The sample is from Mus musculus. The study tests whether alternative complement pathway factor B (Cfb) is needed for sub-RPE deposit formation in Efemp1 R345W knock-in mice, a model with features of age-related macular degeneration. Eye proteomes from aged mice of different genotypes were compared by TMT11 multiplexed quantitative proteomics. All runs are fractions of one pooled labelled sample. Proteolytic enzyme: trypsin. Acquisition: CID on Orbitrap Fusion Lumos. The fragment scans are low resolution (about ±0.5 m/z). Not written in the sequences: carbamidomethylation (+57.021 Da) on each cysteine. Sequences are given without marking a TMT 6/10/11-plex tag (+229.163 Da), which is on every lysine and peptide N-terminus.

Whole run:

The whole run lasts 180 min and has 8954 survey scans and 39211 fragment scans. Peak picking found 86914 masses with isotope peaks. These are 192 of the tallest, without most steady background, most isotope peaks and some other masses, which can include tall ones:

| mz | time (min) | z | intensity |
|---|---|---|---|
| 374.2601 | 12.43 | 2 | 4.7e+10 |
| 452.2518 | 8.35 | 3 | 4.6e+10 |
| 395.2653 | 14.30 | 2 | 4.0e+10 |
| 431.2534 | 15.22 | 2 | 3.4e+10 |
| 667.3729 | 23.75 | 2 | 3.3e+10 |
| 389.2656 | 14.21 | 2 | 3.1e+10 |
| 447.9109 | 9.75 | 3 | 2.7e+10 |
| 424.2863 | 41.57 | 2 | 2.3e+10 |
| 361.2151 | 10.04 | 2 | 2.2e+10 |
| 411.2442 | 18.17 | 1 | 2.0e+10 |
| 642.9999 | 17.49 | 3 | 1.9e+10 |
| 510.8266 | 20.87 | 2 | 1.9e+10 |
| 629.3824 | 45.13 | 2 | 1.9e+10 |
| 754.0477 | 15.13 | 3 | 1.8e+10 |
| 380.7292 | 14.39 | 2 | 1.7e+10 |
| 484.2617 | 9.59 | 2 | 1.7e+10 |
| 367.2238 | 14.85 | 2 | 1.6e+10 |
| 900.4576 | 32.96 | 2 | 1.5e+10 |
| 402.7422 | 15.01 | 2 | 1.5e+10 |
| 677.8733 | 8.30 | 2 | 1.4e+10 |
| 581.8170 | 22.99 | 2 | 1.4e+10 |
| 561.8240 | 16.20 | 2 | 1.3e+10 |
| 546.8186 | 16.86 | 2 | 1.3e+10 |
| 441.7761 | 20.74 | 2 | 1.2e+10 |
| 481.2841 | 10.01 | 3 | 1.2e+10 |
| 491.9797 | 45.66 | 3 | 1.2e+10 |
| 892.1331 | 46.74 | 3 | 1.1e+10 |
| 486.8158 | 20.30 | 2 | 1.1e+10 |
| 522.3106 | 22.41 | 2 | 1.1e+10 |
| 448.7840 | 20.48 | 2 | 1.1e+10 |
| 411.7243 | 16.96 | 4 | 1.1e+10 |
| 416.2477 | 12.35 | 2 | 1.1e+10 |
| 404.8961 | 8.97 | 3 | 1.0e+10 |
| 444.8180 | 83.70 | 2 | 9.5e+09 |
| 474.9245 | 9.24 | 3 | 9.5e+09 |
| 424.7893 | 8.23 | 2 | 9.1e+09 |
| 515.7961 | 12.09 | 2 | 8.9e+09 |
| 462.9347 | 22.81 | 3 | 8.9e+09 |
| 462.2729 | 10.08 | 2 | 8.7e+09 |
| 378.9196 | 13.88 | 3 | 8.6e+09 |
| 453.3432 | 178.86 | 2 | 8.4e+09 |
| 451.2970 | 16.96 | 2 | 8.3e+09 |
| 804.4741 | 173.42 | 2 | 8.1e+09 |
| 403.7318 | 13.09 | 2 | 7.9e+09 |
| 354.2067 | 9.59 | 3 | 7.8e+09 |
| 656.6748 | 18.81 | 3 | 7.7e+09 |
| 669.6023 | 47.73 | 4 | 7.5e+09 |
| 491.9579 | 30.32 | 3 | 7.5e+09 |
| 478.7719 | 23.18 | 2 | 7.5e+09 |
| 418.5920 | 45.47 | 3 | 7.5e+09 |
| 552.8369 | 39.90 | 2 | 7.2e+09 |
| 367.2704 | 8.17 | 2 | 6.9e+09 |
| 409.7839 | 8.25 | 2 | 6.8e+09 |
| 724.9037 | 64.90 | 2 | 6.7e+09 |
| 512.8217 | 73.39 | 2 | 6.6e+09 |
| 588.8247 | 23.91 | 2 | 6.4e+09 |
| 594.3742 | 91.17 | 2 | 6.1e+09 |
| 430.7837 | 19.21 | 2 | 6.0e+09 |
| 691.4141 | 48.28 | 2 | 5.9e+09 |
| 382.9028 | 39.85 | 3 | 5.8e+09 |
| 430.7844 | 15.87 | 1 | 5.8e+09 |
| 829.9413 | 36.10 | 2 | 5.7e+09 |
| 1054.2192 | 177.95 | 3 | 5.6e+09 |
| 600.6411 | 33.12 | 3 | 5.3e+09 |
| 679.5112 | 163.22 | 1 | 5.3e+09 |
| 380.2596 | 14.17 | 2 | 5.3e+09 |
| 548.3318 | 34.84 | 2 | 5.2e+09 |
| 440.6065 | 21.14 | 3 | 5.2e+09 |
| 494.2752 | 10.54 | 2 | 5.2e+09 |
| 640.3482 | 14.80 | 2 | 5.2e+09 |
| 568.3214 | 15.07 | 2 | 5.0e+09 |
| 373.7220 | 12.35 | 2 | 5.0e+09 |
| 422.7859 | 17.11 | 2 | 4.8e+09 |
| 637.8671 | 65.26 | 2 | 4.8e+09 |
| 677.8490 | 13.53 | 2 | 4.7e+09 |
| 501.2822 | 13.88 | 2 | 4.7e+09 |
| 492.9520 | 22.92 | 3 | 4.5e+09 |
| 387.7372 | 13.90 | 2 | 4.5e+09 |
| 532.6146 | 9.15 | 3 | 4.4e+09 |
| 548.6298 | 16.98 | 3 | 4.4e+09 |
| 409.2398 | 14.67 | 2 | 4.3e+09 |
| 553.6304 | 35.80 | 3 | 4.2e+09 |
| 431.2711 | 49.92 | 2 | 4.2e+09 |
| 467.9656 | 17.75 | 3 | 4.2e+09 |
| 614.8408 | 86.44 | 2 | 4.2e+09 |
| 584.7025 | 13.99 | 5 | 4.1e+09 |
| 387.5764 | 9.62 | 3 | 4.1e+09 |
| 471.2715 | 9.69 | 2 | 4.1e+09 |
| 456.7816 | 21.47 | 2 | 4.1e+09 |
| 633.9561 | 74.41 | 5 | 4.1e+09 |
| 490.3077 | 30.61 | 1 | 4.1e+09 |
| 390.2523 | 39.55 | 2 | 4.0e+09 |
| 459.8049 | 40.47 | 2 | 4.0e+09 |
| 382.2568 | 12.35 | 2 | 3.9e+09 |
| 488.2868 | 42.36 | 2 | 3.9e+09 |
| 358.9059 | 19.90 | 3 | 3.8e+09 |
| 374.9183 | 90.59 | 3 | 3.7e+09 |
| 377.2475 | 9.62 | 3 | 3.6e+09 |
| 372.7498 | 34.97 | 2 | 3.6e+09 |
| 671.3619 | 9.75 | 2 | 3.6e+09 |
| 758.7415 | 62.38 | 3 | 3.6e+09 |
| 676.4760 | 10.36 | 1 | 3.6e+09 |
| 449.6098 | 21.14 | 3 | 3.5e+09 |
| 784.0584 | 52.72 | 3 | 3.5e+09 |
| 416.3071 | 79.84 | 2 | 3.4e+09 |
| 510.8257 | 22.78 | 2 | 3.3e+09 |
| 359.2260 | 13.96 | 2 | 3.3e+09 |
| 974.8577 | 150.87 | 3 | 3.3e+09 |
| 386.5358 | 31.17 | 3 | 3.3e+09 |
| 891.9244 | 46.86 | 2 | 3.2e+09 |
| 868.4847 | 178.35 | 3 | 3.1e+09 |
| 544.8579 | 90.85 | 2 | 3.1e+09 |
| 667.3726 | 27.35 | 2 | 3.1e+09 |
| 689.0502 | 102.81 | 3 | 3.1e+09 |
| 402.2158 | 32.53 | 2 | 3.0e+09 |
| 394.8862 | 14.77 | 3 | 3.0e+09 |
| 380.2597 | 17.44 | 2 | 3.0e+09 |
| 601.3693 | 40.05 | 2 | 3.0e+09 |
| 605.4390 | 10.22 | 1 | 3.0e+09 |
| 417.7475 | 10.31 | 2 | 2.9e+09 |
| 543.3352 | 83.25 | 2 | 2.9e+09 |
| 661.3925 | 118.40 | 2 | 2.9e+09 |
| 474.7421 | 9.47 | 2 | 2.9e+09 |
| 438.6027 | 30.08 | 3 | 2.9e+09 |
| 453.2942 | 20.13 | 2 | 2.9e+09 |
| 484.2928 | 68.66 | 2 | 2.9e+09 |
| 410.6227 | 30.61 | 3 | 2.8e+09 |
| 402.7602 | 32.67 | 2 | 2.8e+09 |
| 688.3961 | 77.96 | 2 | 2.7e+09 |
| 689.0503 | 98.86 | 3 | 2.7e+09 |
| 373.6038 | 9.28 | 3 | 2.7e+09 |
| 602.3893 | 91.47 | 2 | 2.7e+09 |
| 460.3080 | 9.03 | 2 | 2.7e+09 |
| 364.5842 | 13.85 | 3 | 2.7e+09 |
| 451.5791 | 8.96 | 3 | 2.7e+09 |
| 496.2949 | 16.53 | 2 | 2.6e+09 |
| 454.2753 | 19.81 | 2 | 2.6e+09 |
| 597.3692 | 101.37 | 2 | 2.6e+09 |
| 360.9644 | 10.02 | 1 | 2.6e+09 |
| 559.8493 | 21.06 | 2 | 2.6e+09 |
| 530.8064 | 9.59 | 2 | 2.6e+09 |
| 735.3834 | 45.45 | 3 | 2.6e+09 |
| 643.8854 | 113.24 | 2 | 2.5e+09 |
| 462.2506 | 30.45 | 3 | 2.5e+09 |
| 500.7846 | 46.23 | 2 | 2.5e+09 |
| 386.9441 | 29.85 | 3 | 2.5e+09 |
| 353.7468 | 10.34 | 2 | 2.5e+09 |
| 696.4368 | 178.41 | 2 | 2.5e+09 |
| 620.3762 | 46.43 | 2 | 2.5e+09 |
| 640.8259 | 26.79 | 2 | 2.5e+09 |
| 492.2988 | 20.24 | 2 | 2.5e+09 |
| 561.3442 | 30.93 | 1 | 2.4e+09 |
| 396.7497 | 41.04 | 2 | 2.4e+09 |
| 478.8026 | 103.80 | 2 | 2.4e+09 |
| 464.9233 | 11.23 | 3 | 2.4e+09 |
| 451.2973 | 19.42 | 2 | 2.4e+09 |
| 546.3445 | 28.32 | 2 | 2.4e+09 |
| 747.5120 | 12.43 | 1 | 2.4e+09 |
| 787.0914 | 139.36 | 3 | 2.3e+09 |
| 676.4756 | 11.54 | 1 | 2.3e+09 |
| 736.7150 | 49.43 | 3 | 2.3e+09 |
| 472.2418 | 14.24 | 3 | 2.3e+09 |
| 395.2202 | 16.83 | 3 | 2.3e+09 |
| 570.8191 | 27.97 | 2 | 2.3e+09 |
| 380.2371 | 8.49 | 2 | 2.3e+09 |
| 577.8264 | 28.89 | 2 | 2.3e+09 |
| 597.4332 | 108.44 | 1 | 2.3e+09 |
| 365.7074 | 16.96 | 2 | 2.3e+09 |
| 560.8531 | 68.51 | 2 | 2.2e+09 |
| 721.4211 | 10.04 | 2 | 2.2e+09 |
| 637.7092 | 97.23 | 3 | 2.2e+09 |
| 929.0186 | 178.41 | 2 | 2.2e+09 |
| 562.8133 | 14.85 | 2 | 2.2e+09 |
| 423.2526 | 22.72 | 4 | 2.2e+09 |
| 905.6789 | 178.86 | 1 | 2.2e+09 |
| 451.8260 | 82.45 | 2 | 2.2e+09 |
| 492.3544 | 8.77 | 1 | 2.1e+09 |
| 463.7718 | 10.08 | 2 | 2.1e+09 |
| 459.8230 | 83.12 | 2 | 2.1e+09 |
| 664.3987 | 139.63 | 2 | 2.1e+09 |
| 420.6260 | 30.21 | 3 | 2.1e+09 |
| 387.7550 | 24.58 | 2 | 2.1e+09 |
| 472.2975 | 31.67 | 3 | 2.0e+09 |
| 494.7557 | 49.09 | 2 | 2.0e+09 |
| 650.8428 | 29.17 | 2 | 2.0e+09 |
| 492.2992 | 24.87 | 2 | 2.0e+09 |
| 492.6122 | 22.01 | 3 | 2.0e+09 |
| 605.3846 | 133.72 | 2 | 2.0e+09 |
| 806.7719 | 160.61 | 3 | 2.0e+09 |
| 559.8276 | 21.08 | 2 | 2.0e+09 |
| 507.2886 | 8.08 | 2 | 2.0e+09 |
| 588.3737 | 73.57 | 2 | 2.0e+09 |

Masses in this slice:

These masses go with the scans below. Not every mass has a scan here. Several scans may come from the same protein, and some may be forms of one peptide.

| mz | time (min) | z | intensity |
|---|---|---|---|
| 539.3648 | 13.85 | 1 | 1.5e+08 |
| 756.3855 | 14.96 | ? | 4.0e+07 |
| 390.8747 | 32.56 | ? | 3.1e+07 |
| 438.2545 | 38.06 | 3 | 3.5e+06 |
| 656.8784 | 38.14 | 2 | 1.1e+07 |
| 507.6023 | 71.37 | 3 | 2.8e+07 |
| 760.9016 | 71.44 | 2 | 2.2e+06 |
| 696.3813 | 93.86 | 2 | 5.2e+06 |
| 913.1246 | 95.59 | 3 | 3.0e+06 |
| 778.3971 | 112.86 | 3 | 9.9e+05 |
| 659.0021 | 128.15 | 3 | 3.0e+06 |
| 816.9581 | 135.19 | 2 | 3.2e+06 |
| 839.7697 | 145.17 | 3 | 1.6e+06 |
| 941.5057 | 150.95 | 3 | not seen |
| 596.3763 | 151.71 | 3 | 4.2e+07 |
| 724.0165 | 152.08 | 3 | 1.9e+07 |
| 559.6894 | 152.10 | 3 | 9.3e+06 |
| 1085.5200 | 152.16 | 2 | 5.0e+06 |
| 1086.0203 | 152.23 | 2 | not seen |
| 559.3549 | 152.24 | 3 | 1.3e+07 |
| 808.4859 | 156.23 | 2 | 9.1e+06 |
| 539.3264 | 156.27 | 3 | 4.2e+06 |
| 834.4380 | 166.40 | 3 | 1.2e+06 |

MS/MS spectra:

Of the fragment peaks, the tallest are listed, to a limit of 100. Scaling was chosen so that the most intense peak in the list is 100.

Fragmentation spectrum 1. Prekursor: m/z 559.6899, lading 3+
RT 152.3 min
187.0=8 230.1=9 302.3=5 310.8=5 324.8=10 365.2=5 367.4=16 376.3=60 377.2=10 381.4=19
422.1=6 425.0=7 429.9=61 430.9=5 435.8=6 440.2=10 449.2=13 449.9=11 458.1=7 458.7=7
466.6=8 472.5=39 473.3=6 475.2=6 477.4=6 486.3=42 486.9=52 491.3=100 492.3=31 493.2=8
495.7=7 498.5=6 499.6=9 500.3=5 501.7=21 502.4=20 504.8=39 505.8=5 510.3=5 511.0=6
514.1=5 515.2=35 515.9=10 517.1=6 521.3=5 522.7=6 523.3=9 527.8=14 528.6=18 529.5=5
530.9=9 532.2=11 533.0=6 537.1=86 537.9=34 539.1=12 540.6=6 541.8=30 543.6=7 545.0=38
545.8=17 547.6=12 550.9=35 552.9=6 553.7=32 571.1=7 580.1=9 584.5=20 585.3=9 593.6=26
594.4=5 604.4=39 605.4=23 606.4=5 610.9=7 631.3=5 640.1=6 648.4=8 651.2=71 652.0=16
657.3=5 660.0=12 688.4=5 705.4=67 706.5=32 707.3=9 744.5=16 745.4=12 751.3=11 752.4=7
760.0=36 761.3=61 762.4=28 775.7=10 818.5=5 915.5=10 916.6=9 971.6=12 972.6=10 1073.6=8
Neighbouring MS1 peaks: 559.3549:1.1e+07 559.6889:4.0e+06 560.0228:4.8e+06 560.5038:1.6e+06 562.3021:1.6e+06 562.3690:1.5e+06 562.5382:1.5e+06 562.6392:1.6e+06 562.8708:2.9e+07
Interpretation: RYVLPLTIDK as its M+1 isotope 99%
Source protein: Retinoid isomerohydrolase (Rpe65, Q91ZQ5)
Fragment ions: [(376.3, "y1+"), (491.3, "y2+"), (604.4, "y3+"), (705.4, "y4+"), (818.5, "y5+"), (915.5, "y6+"), (515.2, "y7++"), (648.4, "b3+"), (324.8, "b3++"), (761.3, "b4+"), (381.4, "b4++"), (429.9, "b5++"), (971.6, "b6+"), (486.3, "b6++"), (537.1, "b7++"), (593.6, "b8++"), (651.2, "b9++"), (688.4, "y4-NH3+"), (744.5, "b4-NH3+"), (584.5, "b8-H2O++"), (521.3, "a2+"), (553.7, "p-H2O+++"), (377.2, "y1+ 13C"), (492.3, "y2+ 13C"), (706.5, "y4+ 13C"), (762.4, "b4+ 13C")]

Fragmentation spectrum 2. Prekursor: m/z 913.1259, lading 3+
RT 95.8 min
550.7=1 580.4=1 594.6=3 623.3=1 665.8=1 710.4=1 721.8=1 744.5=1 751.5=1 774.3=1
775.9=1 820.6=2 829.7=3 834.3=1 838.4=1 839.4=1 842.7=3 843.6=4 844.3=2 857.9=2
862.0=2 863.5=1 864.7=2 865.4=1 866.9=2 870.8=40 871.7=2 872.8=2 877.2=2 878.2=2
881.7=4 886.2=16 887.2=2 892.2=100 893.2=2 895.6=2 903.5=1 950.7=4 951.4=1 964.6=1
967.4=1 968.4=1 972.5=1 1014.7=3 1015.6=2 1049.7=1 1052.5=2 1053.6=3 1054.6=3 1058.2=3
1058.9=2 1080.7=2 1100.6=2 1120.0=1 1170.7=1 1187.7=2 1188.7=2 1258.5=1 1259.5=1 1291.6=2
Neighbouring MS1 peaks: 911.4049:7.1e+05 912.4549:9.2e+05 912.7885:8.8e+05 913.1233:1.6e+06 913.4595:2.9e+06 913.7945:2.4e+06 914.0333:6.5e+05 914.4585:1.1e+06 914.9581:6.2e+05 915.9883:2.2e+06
Interpretation: TARPFGIQSPGTSQIEQSPM[+15.9949]M[+15.9949]GR 90%
Source protein: Synaptopodin (Synpo, Q8CC35)
Fragment ions: [(594.6, "b9++"), (829.7, "b14++"), (886.2, "b15++"), (950.7, "b16++"), (1014.7, "b17++"), (1058.2, "b18++")]

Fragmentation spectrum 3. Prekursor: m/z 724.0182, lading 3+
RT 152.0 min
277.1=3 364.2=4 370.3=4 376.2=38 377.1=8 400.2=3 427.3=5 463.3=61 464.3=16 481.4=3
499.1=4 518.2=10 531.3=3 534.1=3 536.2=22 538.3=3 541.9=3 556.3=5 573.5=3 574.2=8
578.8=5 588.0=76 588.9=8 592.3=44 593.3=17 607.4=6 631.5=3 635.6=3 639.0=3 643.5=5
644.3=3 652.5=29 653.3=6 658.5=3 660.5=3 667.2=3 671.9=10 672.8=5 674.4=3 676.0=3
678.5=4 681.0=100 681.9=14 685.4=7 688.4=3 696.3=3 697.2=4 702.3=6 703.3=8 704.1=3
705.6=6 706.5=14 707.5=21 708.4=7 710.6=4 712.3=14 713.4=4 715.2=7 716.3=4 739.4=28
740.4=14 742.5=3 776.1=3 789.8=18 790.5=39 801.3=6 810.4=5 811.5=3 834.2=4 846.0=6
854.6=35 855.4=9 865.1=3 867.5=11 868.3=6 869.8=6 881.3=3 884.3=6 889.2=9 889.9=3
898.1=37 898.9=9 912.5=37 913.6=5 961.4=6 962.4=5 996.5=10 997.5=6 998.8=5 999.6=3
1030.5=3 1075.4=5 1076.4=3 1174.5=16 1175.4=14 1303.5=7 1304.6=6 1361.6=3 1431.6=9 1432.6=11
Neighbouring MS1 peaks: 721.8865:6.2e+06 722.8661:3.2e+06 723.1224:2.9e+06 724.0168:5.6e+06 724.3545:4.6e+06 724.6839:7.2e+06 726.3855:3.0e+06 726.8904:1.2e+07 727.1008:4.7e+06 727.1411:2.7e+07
Interpretation: YGGM[+15.9949]FCNVEGAFESK 99%
Source protein: Dihydropyrimidinase-like 3 (Dpysl3, E9PWE8)
Fragment ions: [(376.2, "y1+"), (463.3, "y2+"), (592.3, "y3+"), (739.4, "y4+"), (810.4, "y5+"), (867.5, "y6+"), (996.5, "y7+"), (685.4, "y10++"), (801.3, "b5+"), (961.4, "b6+"), (1075.4, "b7+"), (1174.5, "b8+"), (588.0, "b8++"), (1303.5, "b9+"), (652.5, "b9++"), (681.0, "b10++"), (1431.6, "b11+"), (789.8, "b12++"), (854.6, "b13++"), (898.1, "b14++"), (574.2, "y3-H2O+"), (671.9, "b10-H2O++"), (707.5, "b11-H2O++"), (889.2, "y14++ or b14-H2O++"), (377.1, "y1+ 13C"), (464.3, "y2+ 13C"), (593.3, "y3+ 13C"), (740.4, "y4+ 13C"), (811.5, "y5+ 13C"), (868.3, "y6+ 13C"), (997.5, "y7+ 13C"), (1076.4, "b7+ 13C"), (1175.4, "b8+ 13C"), (1304.6, "b9+ 13C")]

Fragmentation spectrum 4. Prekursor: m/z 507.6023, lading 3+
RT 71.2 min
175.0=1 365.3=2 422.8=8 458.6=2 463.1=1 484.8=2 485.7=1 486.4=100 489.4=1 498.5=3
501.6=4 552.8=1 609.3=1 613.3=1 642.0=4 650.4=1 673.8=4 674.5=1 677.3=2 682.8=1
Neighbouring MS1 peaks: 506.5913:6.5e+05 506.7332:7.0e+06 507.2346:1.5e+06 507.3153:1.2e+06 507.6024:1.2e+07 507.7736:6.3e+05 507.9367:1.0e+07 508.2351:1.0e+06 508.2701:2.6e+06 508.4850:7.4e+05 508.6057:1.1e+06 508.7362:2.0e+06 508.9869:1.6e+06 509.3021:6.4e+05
Interpretation: DRVEDLM[+15.9949]LER 90%
Source protein: Laminin subunit beta-1 (Lamb1, P02469)
Fragment ions: [(422.8, "b5++"), (673.8, "b9++")]

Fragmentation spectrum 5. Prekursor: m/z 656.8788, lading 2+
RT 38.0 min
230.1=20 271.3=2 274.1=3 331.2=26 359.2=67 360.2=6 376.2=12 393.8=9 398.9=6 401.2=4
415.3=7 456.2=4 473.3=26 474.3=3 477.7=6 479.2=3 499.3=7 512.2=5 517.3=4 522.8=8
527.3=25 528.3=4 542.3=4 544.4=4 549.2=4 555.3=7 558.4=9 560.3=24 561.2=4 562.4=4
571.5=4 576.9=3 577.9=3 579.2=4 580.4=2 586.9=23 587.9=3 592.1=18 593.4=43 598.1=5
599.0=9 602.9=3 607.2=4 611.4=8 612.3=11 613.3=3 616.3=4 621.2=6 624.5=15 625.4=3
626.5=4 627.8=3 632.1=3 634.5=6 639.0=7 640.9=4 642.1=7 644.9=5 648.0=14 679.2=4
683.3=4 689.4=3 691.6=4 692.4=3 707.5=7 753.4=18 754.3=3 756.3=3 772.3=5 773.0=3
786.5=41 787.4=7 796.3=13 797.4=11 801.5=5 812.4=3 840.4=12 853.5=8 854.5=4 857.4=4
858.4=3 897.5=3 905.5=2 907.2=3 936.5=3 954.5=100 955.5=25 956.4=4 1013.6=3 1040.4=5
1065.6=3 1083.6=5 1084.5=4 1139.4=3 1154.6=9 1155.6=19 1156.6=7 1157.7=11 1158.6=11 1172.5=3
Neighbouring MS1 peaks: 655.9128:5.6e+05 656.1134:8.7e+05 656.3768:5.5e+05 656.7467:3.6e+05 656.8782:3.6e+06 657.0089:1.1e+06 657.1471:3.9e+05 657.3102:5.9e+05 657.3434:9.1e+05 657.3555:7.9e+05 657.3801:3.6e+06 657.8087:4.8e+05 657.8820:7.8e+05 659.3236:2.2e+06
Interpretation: EPAPESPK 99%
Source protein: Dihydropyrimidinase-like 3 (Dpysl3, E9PWE8)
Fragment ions: [(376.2, "y1+"), (473.3, "y2+"), (560.3, "y3+"), (689.4, "y4+"), (786.5, "y5+"), (393.8, "y5++"), (857.4, "y6+"), (954.5, "y7+"), (359.2, "b1+"), (456.2, "b2+"), (527.3, "b3+"), (753.4, "b5+"), (840.4, "b6+"), (936.5, "y7-H2O+"), (331.2, "a1+"), (499.3, "a3+"), (812.4, "a6+"), (648.0, "p-H2O++"), (360.2, "b1+ 13C"), (474.3, "y2+ 13C"), (528.3, "b3+ 13C"), (561.2, "y3+ 13C"), (754.3, "b5+ 13C"), (787.4, "y5+ 13C"), (858.4, "y6+ 13C"), (955.5, "y7+ 13C")]

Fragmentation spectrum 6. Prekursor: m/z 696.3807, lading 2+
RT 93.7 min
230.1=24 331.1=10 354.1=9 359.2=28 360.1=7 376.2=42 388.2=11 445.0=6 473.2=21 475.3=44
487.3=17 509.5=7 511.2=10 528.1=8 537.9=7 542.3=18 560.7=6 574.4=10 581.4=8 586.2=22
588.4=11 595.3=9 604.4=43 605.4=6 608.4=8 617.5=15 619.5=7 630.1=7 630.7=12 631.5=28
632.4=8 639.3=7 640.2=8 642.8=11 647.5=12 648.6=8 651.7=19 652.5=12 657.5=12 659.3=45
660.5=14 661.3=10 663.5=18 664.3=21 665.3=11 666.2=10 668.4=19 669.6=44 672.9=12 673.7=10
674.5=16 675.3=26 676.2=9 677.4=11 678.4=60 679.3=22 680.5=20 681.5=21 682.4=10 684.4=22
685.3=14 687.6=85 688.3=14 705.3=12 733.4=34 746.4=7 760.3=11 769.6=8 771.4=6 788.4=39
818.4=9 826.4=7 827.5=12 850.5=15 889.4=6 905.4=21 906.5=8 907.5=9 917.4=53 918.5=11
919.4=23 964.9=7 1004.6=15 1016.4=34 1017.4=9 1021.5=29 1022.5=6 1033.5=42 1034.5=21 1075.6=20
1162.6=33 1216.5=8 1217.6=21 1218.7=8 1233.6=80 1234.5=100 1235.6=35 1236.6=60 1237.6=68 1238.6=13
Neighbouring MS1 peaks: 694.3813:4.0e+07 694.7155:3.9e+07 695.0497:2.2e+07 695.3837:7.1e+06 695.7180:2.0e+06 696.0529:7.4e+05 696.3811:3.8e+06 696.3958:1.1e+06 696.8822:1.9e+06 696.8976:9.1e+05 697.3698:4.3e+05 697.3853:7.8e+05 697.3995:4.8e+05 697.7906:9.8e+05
Interpretation: ENWEEVK 99%
Source protein: Retinoid isomerohydrolase (Rpe65, Q91ZQ5)
Fragment ions: [(376.2, "y1+"), (475.3, "y2+"), (604.4, "y3+"), (733.4, "y4+"), (919.4, "y5+"), (1033.5, "y6+"), (359.2, "b1+"), (473.2, "b2+"), (659.3, "b3+"), (788.4, "b4+"), (917.4, "b5+"), (1016.4, "b6+"), (771.4, "b4-NH3+"), (331.1, "a1+"), (889.4, "a5+"), (687.6, "p-H2O++"), (360.1, "b1+ 13C"), (605.4, "y3+ 13C"), (660.5, "b3+ 13C"), (918.5, "b5+ 13C"), (1017.4, "b6+ 13C"), (1034.5, "y6+ 13C")]

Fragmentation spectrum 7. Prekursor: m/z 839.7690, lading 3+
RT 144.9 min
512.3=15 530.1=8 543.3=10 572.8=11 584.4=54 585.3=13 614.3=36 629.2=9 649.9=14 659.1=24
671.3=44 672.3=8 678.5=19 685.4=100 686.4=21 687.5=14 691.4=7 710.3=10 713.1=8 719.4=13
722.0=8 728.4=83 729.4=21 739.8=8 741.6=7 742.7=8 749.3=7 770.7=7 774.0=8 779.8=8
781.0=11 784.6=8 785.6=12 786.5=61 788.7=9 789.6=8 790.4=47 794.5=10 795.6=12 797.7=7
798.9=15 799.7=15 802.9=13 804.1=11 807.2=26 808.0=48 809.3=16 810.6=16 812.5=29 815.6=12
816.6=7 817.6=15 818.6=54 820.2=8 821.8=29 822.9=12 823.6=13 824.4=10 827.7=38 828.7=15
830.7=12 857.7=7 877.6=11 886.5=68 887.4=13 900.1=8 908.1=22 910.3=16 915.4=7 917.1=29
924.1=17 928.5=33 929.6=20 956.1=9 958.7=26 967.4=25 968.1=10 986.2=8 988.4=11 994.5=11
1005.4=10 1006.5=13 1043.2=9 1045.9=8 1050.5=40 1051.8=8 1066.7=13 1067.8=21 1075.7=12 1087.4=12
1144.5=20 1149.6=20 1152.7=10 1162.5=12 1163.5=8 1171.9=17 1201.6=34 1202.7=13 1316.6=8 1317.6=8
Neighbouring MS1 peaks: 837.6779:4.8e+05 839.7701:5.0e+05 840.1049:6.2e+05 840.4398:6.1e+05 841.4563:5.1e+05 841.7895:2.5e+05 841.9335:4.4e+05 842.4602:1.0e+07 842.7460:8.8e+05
Interpretation: EALAAPM[+15.9949]QSGPGSFTVGSPAQLR 99%
Source protein: Serine/threonine-protein kinase WNK2 (Wnk2, Q3UH66)
Fragment ions: [(584.4, "y5+"), (671.3, "y6+"), (728.4, "y7+"), (928.5, "y9+"), (1075.7, "y10+"), (1316.6, "y13+"), (659.1, "y13++"), (917.1, "y18++"), (543.3, "b3+"), (614.3, "b4+"), (685.4, "b5+"), (1144.5, "b9+"), (1201.6, "b10+"), (795.6, "b14++"), (924.1, "b17++"), (886.5, "b16-H2O++"), (649.9, "b11++ or y13-H2O++"), (678.5, "b12++ or y14-H2O++"), (722.0, "b13++ or y15-H2O++"), (585.3, "y5+ 13C"), (672.3, "y6+ 13C"), (686.4, "b5+ 13C"), (729.4, "y7+ 13C"), (1202.7, "b10+ 13C"), (1317.6, "y13+ 13C")]

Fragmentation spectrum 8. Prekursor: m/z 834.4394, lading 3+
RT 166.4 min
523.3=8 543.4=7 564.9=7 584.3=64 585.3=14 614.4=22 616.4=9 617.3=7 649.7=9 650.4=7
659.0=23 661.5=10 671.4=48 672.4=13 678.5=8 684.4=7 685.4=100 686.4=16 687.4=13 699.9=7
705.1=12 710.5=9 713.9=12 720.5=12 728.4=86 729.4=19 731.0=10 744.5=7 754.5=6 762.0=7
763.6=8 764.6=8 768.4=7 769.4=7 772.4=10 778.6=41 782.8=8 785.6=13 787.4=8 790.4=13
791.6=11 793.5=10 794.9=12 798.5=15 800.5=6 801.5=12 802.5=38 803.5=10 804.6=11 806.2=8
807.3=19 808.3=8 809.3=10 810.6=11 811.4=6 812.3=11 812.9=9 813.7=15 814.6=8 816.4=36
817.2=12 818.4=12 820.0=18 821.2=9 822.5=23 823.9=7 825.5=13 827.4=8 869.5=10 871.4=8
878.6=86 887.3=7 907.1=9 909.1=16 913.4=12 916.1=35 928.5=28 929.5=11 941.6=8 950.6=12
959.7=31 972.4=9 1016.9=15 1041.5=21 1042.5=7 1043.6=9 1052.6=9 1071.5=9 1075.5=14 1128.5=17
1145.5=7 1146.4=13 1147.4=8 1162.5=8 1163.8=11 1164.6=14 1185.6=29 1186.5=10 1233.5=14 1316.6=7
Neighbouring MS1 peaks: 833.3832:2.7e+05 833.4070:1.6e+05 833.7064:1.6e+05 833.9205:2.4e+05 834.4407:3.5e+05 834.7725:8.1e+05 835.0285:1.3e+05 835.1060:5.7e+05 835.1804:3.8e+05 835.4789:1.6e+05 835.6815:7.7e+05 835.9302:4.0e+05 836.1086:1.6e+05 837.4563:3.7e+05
Compared with scan 7, this peptide measures about 15.99 Da lighter. Shared peaks include scan 7's b5+, y5+, y6+, y7+, y9+, y10+, y13+ and y13++. Moved by the same mass, divided by the ion's charge: scan 7's b9+ to 1128.5, b10+ to 1185.6, b14++ to 787.4, b17++ to 916.1, y18++ to 909.1.
Interpretation: EALAAPMQSGPGSFTVGSPAQLR 99%
Source protein: Serine/threonine-protein kinase WNK2 (Wnk2, Q3UH66)
Fragment ions: [(584.3, "y5+"), (671.4, "y6+"), (728.4, "y7+"), (827.4, "y8+"), (928.5, "y9+"), (1075.5, "y10+"), (1316.6, "y13+"), (659.0, "y13++"), (731.0, "y15++"), (794.9, "y16++"), (909.1, "y18++"), (543.4, "b3+"), (614.4, "b4+"), (685.4, "b5+"), (913.4, "b7+"), (1041.5, "b8+"), (1128.5, "b9+"), (1185.6, "b10+"), (713.9, "b13++"), (787.4, "b14++"), (916.1, "b17++"), (959.7, "b18++"), (1043.6, "b20++"), (778.6, "b14-H2O++"), (878.6, "b16-H2O++"), (585.3, "y5+ 13C"), (672.4, "y6+ 13C"), (686.4, "b5+ 13C"), (729.4, "y7+ 13C"), (929.5, "y9+ 13C"), (1042.5, "b8+ 13C"), (1186.5, "b10+ 13C")]

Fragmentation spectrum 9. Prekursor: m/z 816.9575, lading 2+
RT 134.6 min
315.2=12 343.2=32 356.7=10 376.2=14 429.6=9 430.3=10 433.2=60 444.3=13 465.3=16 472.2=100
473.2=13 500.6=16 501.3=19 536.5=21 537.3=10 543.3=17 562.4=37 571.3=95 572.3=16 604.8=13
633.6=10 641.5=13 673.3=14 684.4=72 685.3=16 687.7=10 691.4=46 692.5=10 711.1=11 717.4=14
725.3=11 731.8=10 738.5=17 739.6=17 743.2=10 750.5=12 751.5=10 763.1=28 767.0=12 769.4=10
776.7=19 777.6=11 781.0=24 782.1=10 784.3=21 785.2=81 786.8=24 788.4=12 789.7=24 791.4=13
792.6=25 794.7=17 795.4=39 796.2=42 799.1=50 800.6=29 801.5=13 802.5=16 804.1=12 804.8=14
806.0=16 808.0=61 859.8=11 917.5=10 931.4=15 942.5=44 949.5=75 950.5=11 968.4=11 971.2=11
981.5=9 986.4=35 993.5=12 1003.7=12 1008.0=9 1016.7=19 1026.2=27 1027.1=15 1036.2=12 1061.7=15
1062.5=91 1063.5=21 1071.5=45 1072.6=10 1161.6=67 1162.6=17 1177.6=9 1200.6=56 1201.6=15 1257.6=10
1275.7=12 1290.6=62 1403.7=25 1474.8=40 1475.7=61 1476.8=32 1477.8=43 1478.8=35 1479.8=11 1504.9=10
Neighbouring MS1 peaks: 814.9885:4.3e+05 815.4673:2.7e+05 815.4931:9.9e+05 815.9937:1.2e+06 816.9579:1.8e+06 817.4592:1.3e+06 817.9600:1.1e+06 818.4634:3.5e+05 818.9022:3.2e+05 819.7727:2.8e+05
Interpretation: LEVIEEEEGK 99%
Source protein: 480-kDa ankyrinG (Ank3, W6PPR4)
Fragment ions: [(376.2, "y1+"), (433.2, "y2+"), (562.4, "y3+"), (691.4, "y4+"), (949.5, "y6+"), (1062.5, "y7+"), (1161.6, "y8+"), (1290.6, "y9+"), (343.2, "b1+"), (472.2, "b2+"), (571.3, "b3+"), (684.4, "b4+"), (942.5, "b6+"), (1071.5, "b7+"), (1200.6, "b8+"), (1257.6, "b9+"), (795.4, "b5-H2O+"), (315.2, "a1+"), (444.3, "a2+"), (543.3, "a3+"), (808.0, "p-H2O++"), (473.2, "b2+ 13C"), (572.3, "b3+ 13C"), (685.3, "b4+ 13C"), (692.5, "y4+ 13C"), (950.5, "y6+ 13C"), (1063.5, "y7+ 13C"), (1072.6, "b7+ 13C"), (1162.6, "y8+ 13C"), (1201.6, "b8+ 13C")]

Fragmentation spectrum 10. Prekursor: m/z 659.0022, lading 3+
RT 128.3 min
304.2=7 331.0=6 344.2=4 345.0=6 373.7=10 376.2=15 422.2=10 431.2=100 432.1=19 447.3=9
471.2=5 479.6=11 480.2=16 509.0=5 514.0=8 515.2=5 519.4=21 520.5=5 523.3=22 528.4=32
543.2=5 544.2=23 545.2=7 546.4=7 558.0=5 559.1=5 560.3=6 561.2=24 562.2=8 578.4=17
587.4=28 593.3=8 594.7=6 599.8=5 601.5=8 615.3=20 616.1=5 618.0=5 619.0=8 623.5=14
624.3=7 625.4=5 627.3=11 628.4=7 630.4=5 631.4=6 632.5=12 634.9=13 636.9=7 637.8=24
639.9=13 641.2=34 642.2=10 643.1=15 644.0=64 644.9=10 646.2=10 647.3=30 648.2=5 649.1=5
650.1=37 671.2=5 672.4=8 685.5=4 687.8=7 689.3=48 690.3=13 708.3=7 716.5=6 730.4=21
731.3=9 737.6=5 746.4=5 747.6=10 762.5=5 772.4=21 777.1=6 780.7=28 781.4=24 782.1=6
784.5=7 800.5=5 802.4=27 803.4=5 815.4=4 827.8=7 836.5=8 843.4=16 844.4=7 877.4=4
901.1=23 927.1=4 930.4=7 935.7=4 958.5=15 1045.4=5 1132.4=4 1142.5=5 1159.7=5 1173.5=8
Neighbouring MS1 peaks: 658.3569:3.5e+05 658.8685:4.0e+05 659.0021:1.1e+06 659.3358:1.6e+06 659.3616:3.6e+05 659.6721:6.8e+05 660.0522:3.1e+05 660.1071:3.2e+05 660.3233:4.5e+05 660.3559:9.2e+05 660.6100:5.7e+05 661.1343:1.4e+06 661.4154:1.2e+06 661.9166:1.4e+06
Interpretation: NSLADLDSQLQEQER 99%
Source protein: Isoform 2 of Pleckstrin homology domain-containing family A member 7 (Plekha7, Q3UIL6-2) (or a close relative)
Fragment ions: [(304.2, "y2+"), (432.1, "y3+"), (561.2, "y4+"), (689.3, "y5+"), (802.4, "y6+"), (930.4, "y7+"), (1132.4, "y9+"), (623.5, "y10++"), (344.2, "b1+"), (431.2, "b2+"), (544.2, "b3+"), (615.3, "b4+"), (730.4, "b5+"), (843.4, "b6+"), (958.5, "b7+"), (480.2, "b7++"), (1045.4, "b8+"), (523.3, "b8++"), (1173.5, "b9+"), (587.4, "b9++"), (644.0, "b10++"), (772.4, "b12++"), (836.5, "b13++"), (901.1, "b14++"), (543.2, "y4-H2O+"), (578.4, "b9-H2O++"), (634.9, "b10-H2O++"), (545.2, "b3+ 13C"), (562.2, "y4+ 13C"), (616.1, "b4+ 13C"), (690.3, "y5+ 13C"), (731.3, "b5+ 13C"), (803.4, "y6+ 13C"), (844.4, "b6+ 13C")]

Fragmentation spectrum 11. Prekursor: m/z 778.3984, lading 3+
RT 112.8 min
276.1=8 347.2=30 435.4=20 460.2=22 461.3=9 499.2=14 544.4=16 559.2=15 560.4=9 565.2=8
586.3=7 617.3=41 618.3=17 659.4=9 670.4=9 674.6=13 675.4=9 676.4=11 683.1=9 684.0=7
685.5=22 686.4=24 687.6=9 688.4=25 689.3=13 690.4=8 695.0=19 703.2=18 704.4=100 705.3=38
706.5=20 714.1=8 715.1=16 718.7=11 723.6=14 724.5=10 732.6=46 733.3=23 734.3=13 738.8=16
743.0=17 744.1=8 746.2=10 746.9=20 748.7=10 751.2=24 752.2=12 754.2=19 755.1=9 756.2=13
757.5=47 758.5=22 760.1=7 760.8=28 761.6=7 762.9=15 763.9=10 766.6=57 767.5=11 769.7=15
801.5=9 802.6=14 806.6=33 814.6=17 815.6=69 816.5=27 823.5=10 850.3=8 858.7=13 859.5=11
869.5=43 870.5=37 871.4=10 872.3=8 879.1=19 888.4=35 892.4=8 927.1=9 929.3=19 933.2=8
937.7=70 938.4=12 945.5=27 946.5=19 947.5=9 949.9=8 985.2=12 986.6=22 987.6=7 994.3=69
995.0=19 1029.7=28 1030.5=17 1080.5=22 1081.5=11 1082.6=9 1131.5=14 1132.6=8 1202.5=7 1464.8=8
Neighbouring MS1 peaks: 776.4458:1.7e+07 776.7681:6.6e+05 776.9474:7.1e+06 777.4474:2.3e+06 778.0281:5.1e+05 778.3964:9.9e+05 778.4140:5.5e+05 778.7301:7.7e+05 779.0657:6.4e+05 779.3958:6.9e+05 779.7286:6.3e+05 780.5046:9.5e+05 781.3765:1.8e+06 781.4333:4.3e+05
Interpretation: SQTASPGQTN[+0.9840]GEGSLEVLATR 95%
Source protein: PDZ and LIM domain protein 2 (Pdlim2, Q8R1G6)
Fragment ions: [(276.1, "y2+"), (347.2, "y3+"), (460.2, "y4+"), (559.2, "y5+"), (688.4, "y6+"), (801.5, "y7+"), (945.5, "y9+"), (1131.5, "y11+"), (674.6, "y13++"), (738.8, "y14++"), (815.6, "y16++"), (617.3, "b4+"), (704.4, "b5+"), (986.6, "b8+"), (1202.5, "b10+"), (695.0, "b12++"), (723.6, "b13++"), (823.5, "b15++"), (937.7, "b17++"), (994.3, "b18++"), (1029.7, "b19++"), (1080.5, "b20++"), (670.4, "y6-H2O+"), (766.6, "b14++ or y15++"), (888.4, "y8+ or b16++"), (461.3, "y4+ 13C"), (618.3, "b4+ 13C"), (689.3, "y6+ 13C"), (705.3, "b5+ 13C"), (946.5, "y9+ 13C"), (987.6, "b8+ 13C"), (1132.6, "y11+ 13C")]

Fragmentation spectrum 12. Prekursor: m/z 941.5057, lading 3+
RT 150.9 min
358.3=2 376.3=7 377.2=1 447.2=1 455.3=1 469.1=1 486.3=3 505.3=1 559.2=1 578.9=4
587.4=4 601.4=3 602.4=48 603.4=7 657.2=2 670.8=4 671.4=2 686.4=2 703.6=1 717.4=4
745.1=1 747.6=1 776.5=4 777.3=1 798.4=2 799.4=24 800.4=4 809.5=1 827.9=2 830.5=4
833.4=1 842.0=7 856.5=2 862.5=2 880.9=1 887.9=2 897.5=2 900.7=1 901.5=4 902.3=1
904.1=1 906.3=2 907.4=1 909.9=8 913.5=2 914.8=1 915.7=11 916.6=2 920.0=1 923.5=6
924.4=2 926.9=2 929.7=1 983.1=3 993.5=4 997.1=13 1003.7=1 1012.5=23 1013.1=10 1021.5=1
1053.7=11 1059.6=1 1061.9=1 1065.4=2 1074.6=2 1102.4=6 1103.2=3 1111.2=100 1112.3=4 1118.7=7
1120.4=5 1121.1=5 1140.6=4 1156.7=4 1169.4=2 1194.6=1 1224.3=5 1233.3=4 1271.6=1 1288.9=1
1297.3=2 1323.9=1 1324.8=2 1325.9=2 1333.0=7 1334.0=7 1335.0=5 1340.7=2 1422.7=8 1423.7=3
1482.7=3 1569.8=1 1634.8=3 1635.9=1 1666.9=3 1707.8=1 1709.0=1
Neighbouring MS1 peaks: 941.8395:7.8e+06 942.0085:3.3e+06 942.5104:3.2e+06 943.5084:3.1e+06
Interpretation: QQTPDKPSPNMFYIDPEK 99%
Source protein: Cadherin-13 (Cdh13, Q9WTR5)
Fragment ions: [(376.3, "y1+"), (602.4, "y3+"), (717.4, "y4+"), (830.5, "y5+"), (993.5, "y6+"), (1140.6, "y7+"), (1482.7, "y10+"), (1666.9, "y12+"), (1012.5, "y13++"), (1118.7, "y15++"), (1233.3, "y17++"), (486.3, "b2+"), (587.4, "b3+"), (799.4, "b5+"), (1156.7, "b6+"), (578.9, "b6++"), (842.0, "b11++"), (915.7, "b12++"), (997.1, "b13++"), (1053.7, "b14++"), (1111.2, "b15++"), (377.2, "y1+ 13C"), (603.4, "y3+ 13C"), (800.4, "b5+ 13C")]

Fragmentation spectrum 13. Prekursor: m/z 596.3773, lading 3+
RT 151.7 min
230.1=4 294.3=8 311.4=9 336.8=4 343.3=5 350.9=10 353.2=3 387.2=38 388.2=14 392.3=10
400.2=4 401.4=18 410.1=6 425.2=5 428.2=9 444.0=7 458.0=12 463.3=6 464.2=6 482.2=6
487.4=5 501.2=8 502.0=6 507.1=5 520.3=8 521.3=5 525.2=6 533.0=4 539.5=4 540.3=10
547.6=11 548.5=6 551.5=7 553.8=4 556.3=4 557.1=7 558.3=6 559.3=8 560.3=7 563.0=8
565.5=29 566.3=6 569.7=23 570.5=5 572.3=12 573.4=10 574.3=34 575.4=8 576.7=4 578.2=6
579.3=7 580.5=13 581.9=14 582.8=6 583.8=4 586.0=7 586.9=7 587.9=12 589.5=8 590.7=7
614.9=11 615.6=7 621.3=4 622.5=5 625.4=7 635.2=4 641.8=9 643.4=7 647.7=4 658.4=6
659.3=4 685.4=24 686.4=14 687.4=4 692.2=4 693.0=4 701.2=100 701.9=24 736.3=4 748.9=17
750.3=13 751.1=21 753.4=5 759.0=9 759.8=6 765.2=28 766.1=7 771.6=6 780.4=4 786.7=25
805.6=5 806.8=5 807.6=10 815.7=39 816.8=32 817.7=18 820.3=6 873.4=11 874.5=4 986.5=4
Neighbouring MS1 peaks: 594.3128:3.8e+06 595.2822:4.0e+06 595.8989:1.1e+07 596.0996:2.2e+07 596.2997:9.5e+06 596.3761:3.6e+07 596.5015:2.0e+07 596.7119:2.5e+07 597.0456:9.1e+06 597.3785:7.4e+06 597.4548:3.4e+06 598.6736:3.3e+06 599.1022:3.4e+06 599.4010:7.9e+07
Interpretation: KITLSQVGDVLR 99%
Source protein: Myosin light chain 1/3, skeletal muscle isoform (Myl1, P05977)
Fragment ions: [(387.2, "y3+"), (786.7, "y7+"), (350.9, "b2++"), (458.0, "b4++"), (565.5, "b6++"), (701.2, "b9++"), (388.2, "y3+ 13C")]

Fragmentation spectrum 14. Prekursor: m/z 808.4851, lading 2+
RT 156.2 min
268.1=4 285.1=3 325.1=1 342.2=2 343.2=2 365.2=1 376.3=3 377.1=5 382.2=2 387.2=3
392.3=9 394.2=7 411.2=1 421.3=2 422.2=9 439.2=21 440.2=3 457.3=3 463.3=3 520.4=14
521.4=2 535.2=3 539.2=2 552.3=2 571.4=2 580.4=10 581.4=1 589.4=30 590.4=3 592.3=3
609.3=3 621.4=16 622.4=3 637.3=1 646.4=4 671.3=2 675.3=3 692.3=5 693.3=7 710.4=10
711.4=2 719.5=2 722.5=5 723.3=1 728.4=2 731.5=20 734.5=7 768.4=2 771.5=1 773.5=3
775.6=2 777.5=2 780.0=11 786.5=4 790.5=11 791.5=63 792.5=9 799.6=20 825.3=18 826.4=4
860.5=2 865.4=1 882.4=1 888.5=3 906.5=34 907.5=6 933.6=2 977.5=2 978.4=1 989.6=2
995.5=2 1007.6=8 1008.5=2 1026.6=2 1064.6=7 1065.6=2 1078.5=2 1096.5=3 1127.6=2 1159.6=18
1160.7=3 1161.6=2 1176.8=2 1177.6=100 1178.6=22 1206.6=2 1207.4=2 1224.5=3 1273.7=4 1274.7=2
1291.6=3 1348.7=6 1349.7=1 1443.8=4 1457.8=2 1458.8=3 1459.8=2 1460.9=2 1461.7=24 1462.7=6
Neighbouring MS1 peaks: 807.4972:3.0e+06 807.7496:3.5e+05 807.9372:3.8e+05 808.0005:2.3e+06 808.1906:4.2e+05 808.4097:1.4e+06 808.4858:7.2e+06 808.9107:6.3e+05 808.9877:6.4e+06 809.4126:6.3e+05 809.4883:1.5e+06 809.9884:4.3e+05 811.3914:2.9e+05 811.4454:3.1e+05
Interpretation: INPETLETIK 90%
Source protein: Retinoid isomerohydrolase (Rpe65, Q91ZQ5)
Fragment ions: [(376.3, "y1+"), (1159.6, "y8+"), (580.4, "y8++"), (1273.7, "y9+"), (457.3, "b2+"), (1026.6, "b7+"), (439.2, "b2-H2O+"), (799.6, "p-H2O++"), (1160.7, "y8+ 13C"), (1274.7, "y9+ 13C")]

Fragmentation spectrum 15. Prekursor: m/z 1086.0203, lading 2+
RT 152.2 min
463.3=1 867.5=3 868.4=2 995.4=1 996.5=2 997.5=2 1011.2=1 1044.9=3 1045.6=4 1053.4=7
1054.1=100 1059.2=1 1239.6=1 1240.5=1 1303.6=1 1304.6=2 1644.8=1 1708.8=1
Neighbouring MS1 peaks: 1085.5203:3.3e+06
Interpretation: YGGM[+15.9949]FCNVEGAFESK as its M+1 isotope 55%
Source protein: Dihydropyrimidinase-like 3 (Dpysl3, E9PWE8), if the peptide is right
Fragment ions: [(463.3, "y2+"), (867.5, "y6+"), (996.5, "y7+"), (1303.6, "b9+"), (868.4, "y6+ 13C")]

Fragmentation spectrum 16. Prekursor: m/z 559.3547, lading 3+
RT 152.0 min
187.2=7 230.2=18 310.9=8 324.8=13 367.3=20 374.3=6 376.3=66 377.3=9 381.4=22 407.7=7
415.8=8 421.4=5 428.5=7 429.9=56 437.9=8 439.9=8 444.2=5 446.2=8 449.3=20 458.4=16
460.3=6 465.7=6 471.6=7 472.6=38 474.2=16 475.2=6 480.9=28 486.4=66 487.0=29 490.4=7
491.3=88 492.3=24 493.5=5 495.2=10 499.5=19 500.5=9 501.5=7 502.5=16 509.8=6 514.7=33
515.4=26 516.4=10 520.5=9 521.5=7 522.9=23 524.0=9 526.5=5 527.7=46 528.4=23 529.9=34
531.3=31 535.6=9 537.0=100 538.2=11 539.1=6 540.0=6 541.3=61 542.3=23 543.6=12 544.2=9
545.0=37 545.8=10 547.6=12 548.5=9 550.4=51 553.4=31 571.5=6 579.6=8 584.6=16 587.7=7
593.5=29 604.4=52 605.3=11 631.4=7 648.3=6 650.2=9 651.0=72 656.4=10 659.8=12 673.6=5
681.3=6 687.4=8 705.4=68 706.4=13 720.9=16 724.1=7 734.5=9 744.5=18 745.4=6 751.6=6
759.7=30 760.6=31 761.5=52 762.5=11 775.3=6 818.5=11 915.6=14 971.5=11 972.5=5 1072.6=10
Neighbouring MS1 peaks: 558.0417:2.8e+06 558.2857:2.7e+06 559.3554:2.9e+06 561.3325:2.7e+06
Interpretation: RYVLPLTIDK 99%
Source protein: Retinoid isomerohydrolase (Rpe65, Q91ZQ5)
Fragment ions: [(376.3, "y1+"), (491.3, "y2+"), (604.4, "y3+"), (705.4, "y4+"), (818.5, "y5+"), (915.6, "y6+"), (458.4, "y6++"), (514.7, "y7++"), (648.3, "b3+"), (324.8, "b3++"), (761.5, "b4+"), (381.4, "b4++"), (429.9, "b5++"), (971.5, "b6+"), (486.4, "b6++"), (1072.6, "b7+"), (537.0, "b7++"), (593.5, "b8++"), (651.0, "b9++"), (687.4, "y4-H2O+"), (631.4, "b3-NH3+"), (744.5, "b4-NH3+"), (584.6, "b8-H2O++"), (553.4, "p-H2O+++"), (377.3, "y1+ 13C"), (492.3, "y2+ 13C"), (605.3, "y3+ 13C"), (706.4, "y4+ 13C"), (745.4, "b4-NH3+ 13C"), (762.5, "b4+ 13C"), (972.5, "b6+ 13C")]

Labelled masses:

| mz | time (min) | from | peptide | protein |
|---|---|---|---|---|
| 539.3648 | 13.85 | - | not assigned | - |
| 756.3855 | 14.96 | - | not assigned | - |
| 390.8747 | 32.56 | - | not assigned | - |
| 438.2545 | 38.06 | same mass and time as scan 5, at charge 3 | EPAPESPK | Dpysl3 |
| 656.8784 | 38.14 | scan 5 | EPAPESPK | Dpysl3 |
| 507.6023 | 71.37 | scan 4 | DRVEDLM[+15.9949]LER | Lamb1 |
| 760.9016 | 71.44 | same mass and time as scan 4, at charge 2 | DRVEDLM[+15.9949]LER | Lamb1 |
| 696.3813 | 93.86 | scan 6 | ENWEEVK | Rpe65 |
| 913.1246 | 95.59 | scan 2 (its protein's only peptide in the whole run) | TARPFGIQSPGTSQIEQSPM[+15.9949]M[+15.9949]GR | Synpo (rests on one peptide) |
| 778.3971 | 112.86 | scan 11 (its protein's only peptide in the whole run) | SQTASPGQTN[+0.9840]GEGSLEVLATR | Pdlim2 (rests on one peptide) |
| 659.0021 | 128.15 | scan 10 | NSLADLDSQLQEQER | Plekha7 (or a close relative) |
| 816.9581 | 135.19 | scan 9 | LEVIEEEEGK | Ank3 |
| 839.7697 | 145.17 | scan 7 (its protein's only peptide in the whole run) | EALAAPM[+15.9949]QSGPGSFTVGSPAQLR | Wnk2 (rests on one peptide) |
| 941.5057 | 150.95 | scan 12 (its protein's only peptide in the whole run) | QQTPDKPSPNMFYIDPEK | Cdh13 (rests on one peptide) |
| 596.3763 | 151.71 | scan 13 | KITLSQVGDVLR | Myl1 |
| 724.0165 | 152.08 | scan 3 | YGGM[+15.9949]FCNVEGAFESK | Dpysl3 |
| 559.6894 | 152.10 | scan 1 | RYVLPLTIDK as its M+1 isotope | Rpe65 |
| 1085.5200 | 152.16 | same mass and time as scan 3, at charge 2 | YGGM[+15.9949]FCNVEGAFESK | Dpysl3 |
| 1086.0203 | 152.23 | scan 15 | YGGM[+15.9949]FCNVEGAFESK as its M+1 isotope (uncertain) | Dpysl3, if the peptide is right |
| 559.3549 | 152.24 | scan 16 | RYVLPLTIDK | Rpe65 |
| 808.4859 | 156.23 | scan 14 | INPETLETIK | Rpe65 |
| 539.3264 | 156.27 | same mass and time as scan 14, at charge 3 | INPETLETIK | Rpe65 |
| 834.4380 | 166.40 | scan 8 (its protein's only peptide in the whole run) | EALAAPMQSGPGSFTVGSPAQLR | Wnk2 (rests on one peptide) |

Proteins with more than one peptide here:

- Scans 1, 6, 14 and 16: 3 peptides of Retinoid isomerohydrolase (Rpe65, Q91ZQ5). These scans cover residues 155-164, 348-354 and 367-376 of its 533 residues.
- Scans 3 and 5: 2 peptides of Dihydropyrimidinase-like 3 (Dpysl3, E9PWE8). These scans cover residues 34-48 and 96-103 of its 683 residues. Scan 15 may belong here too.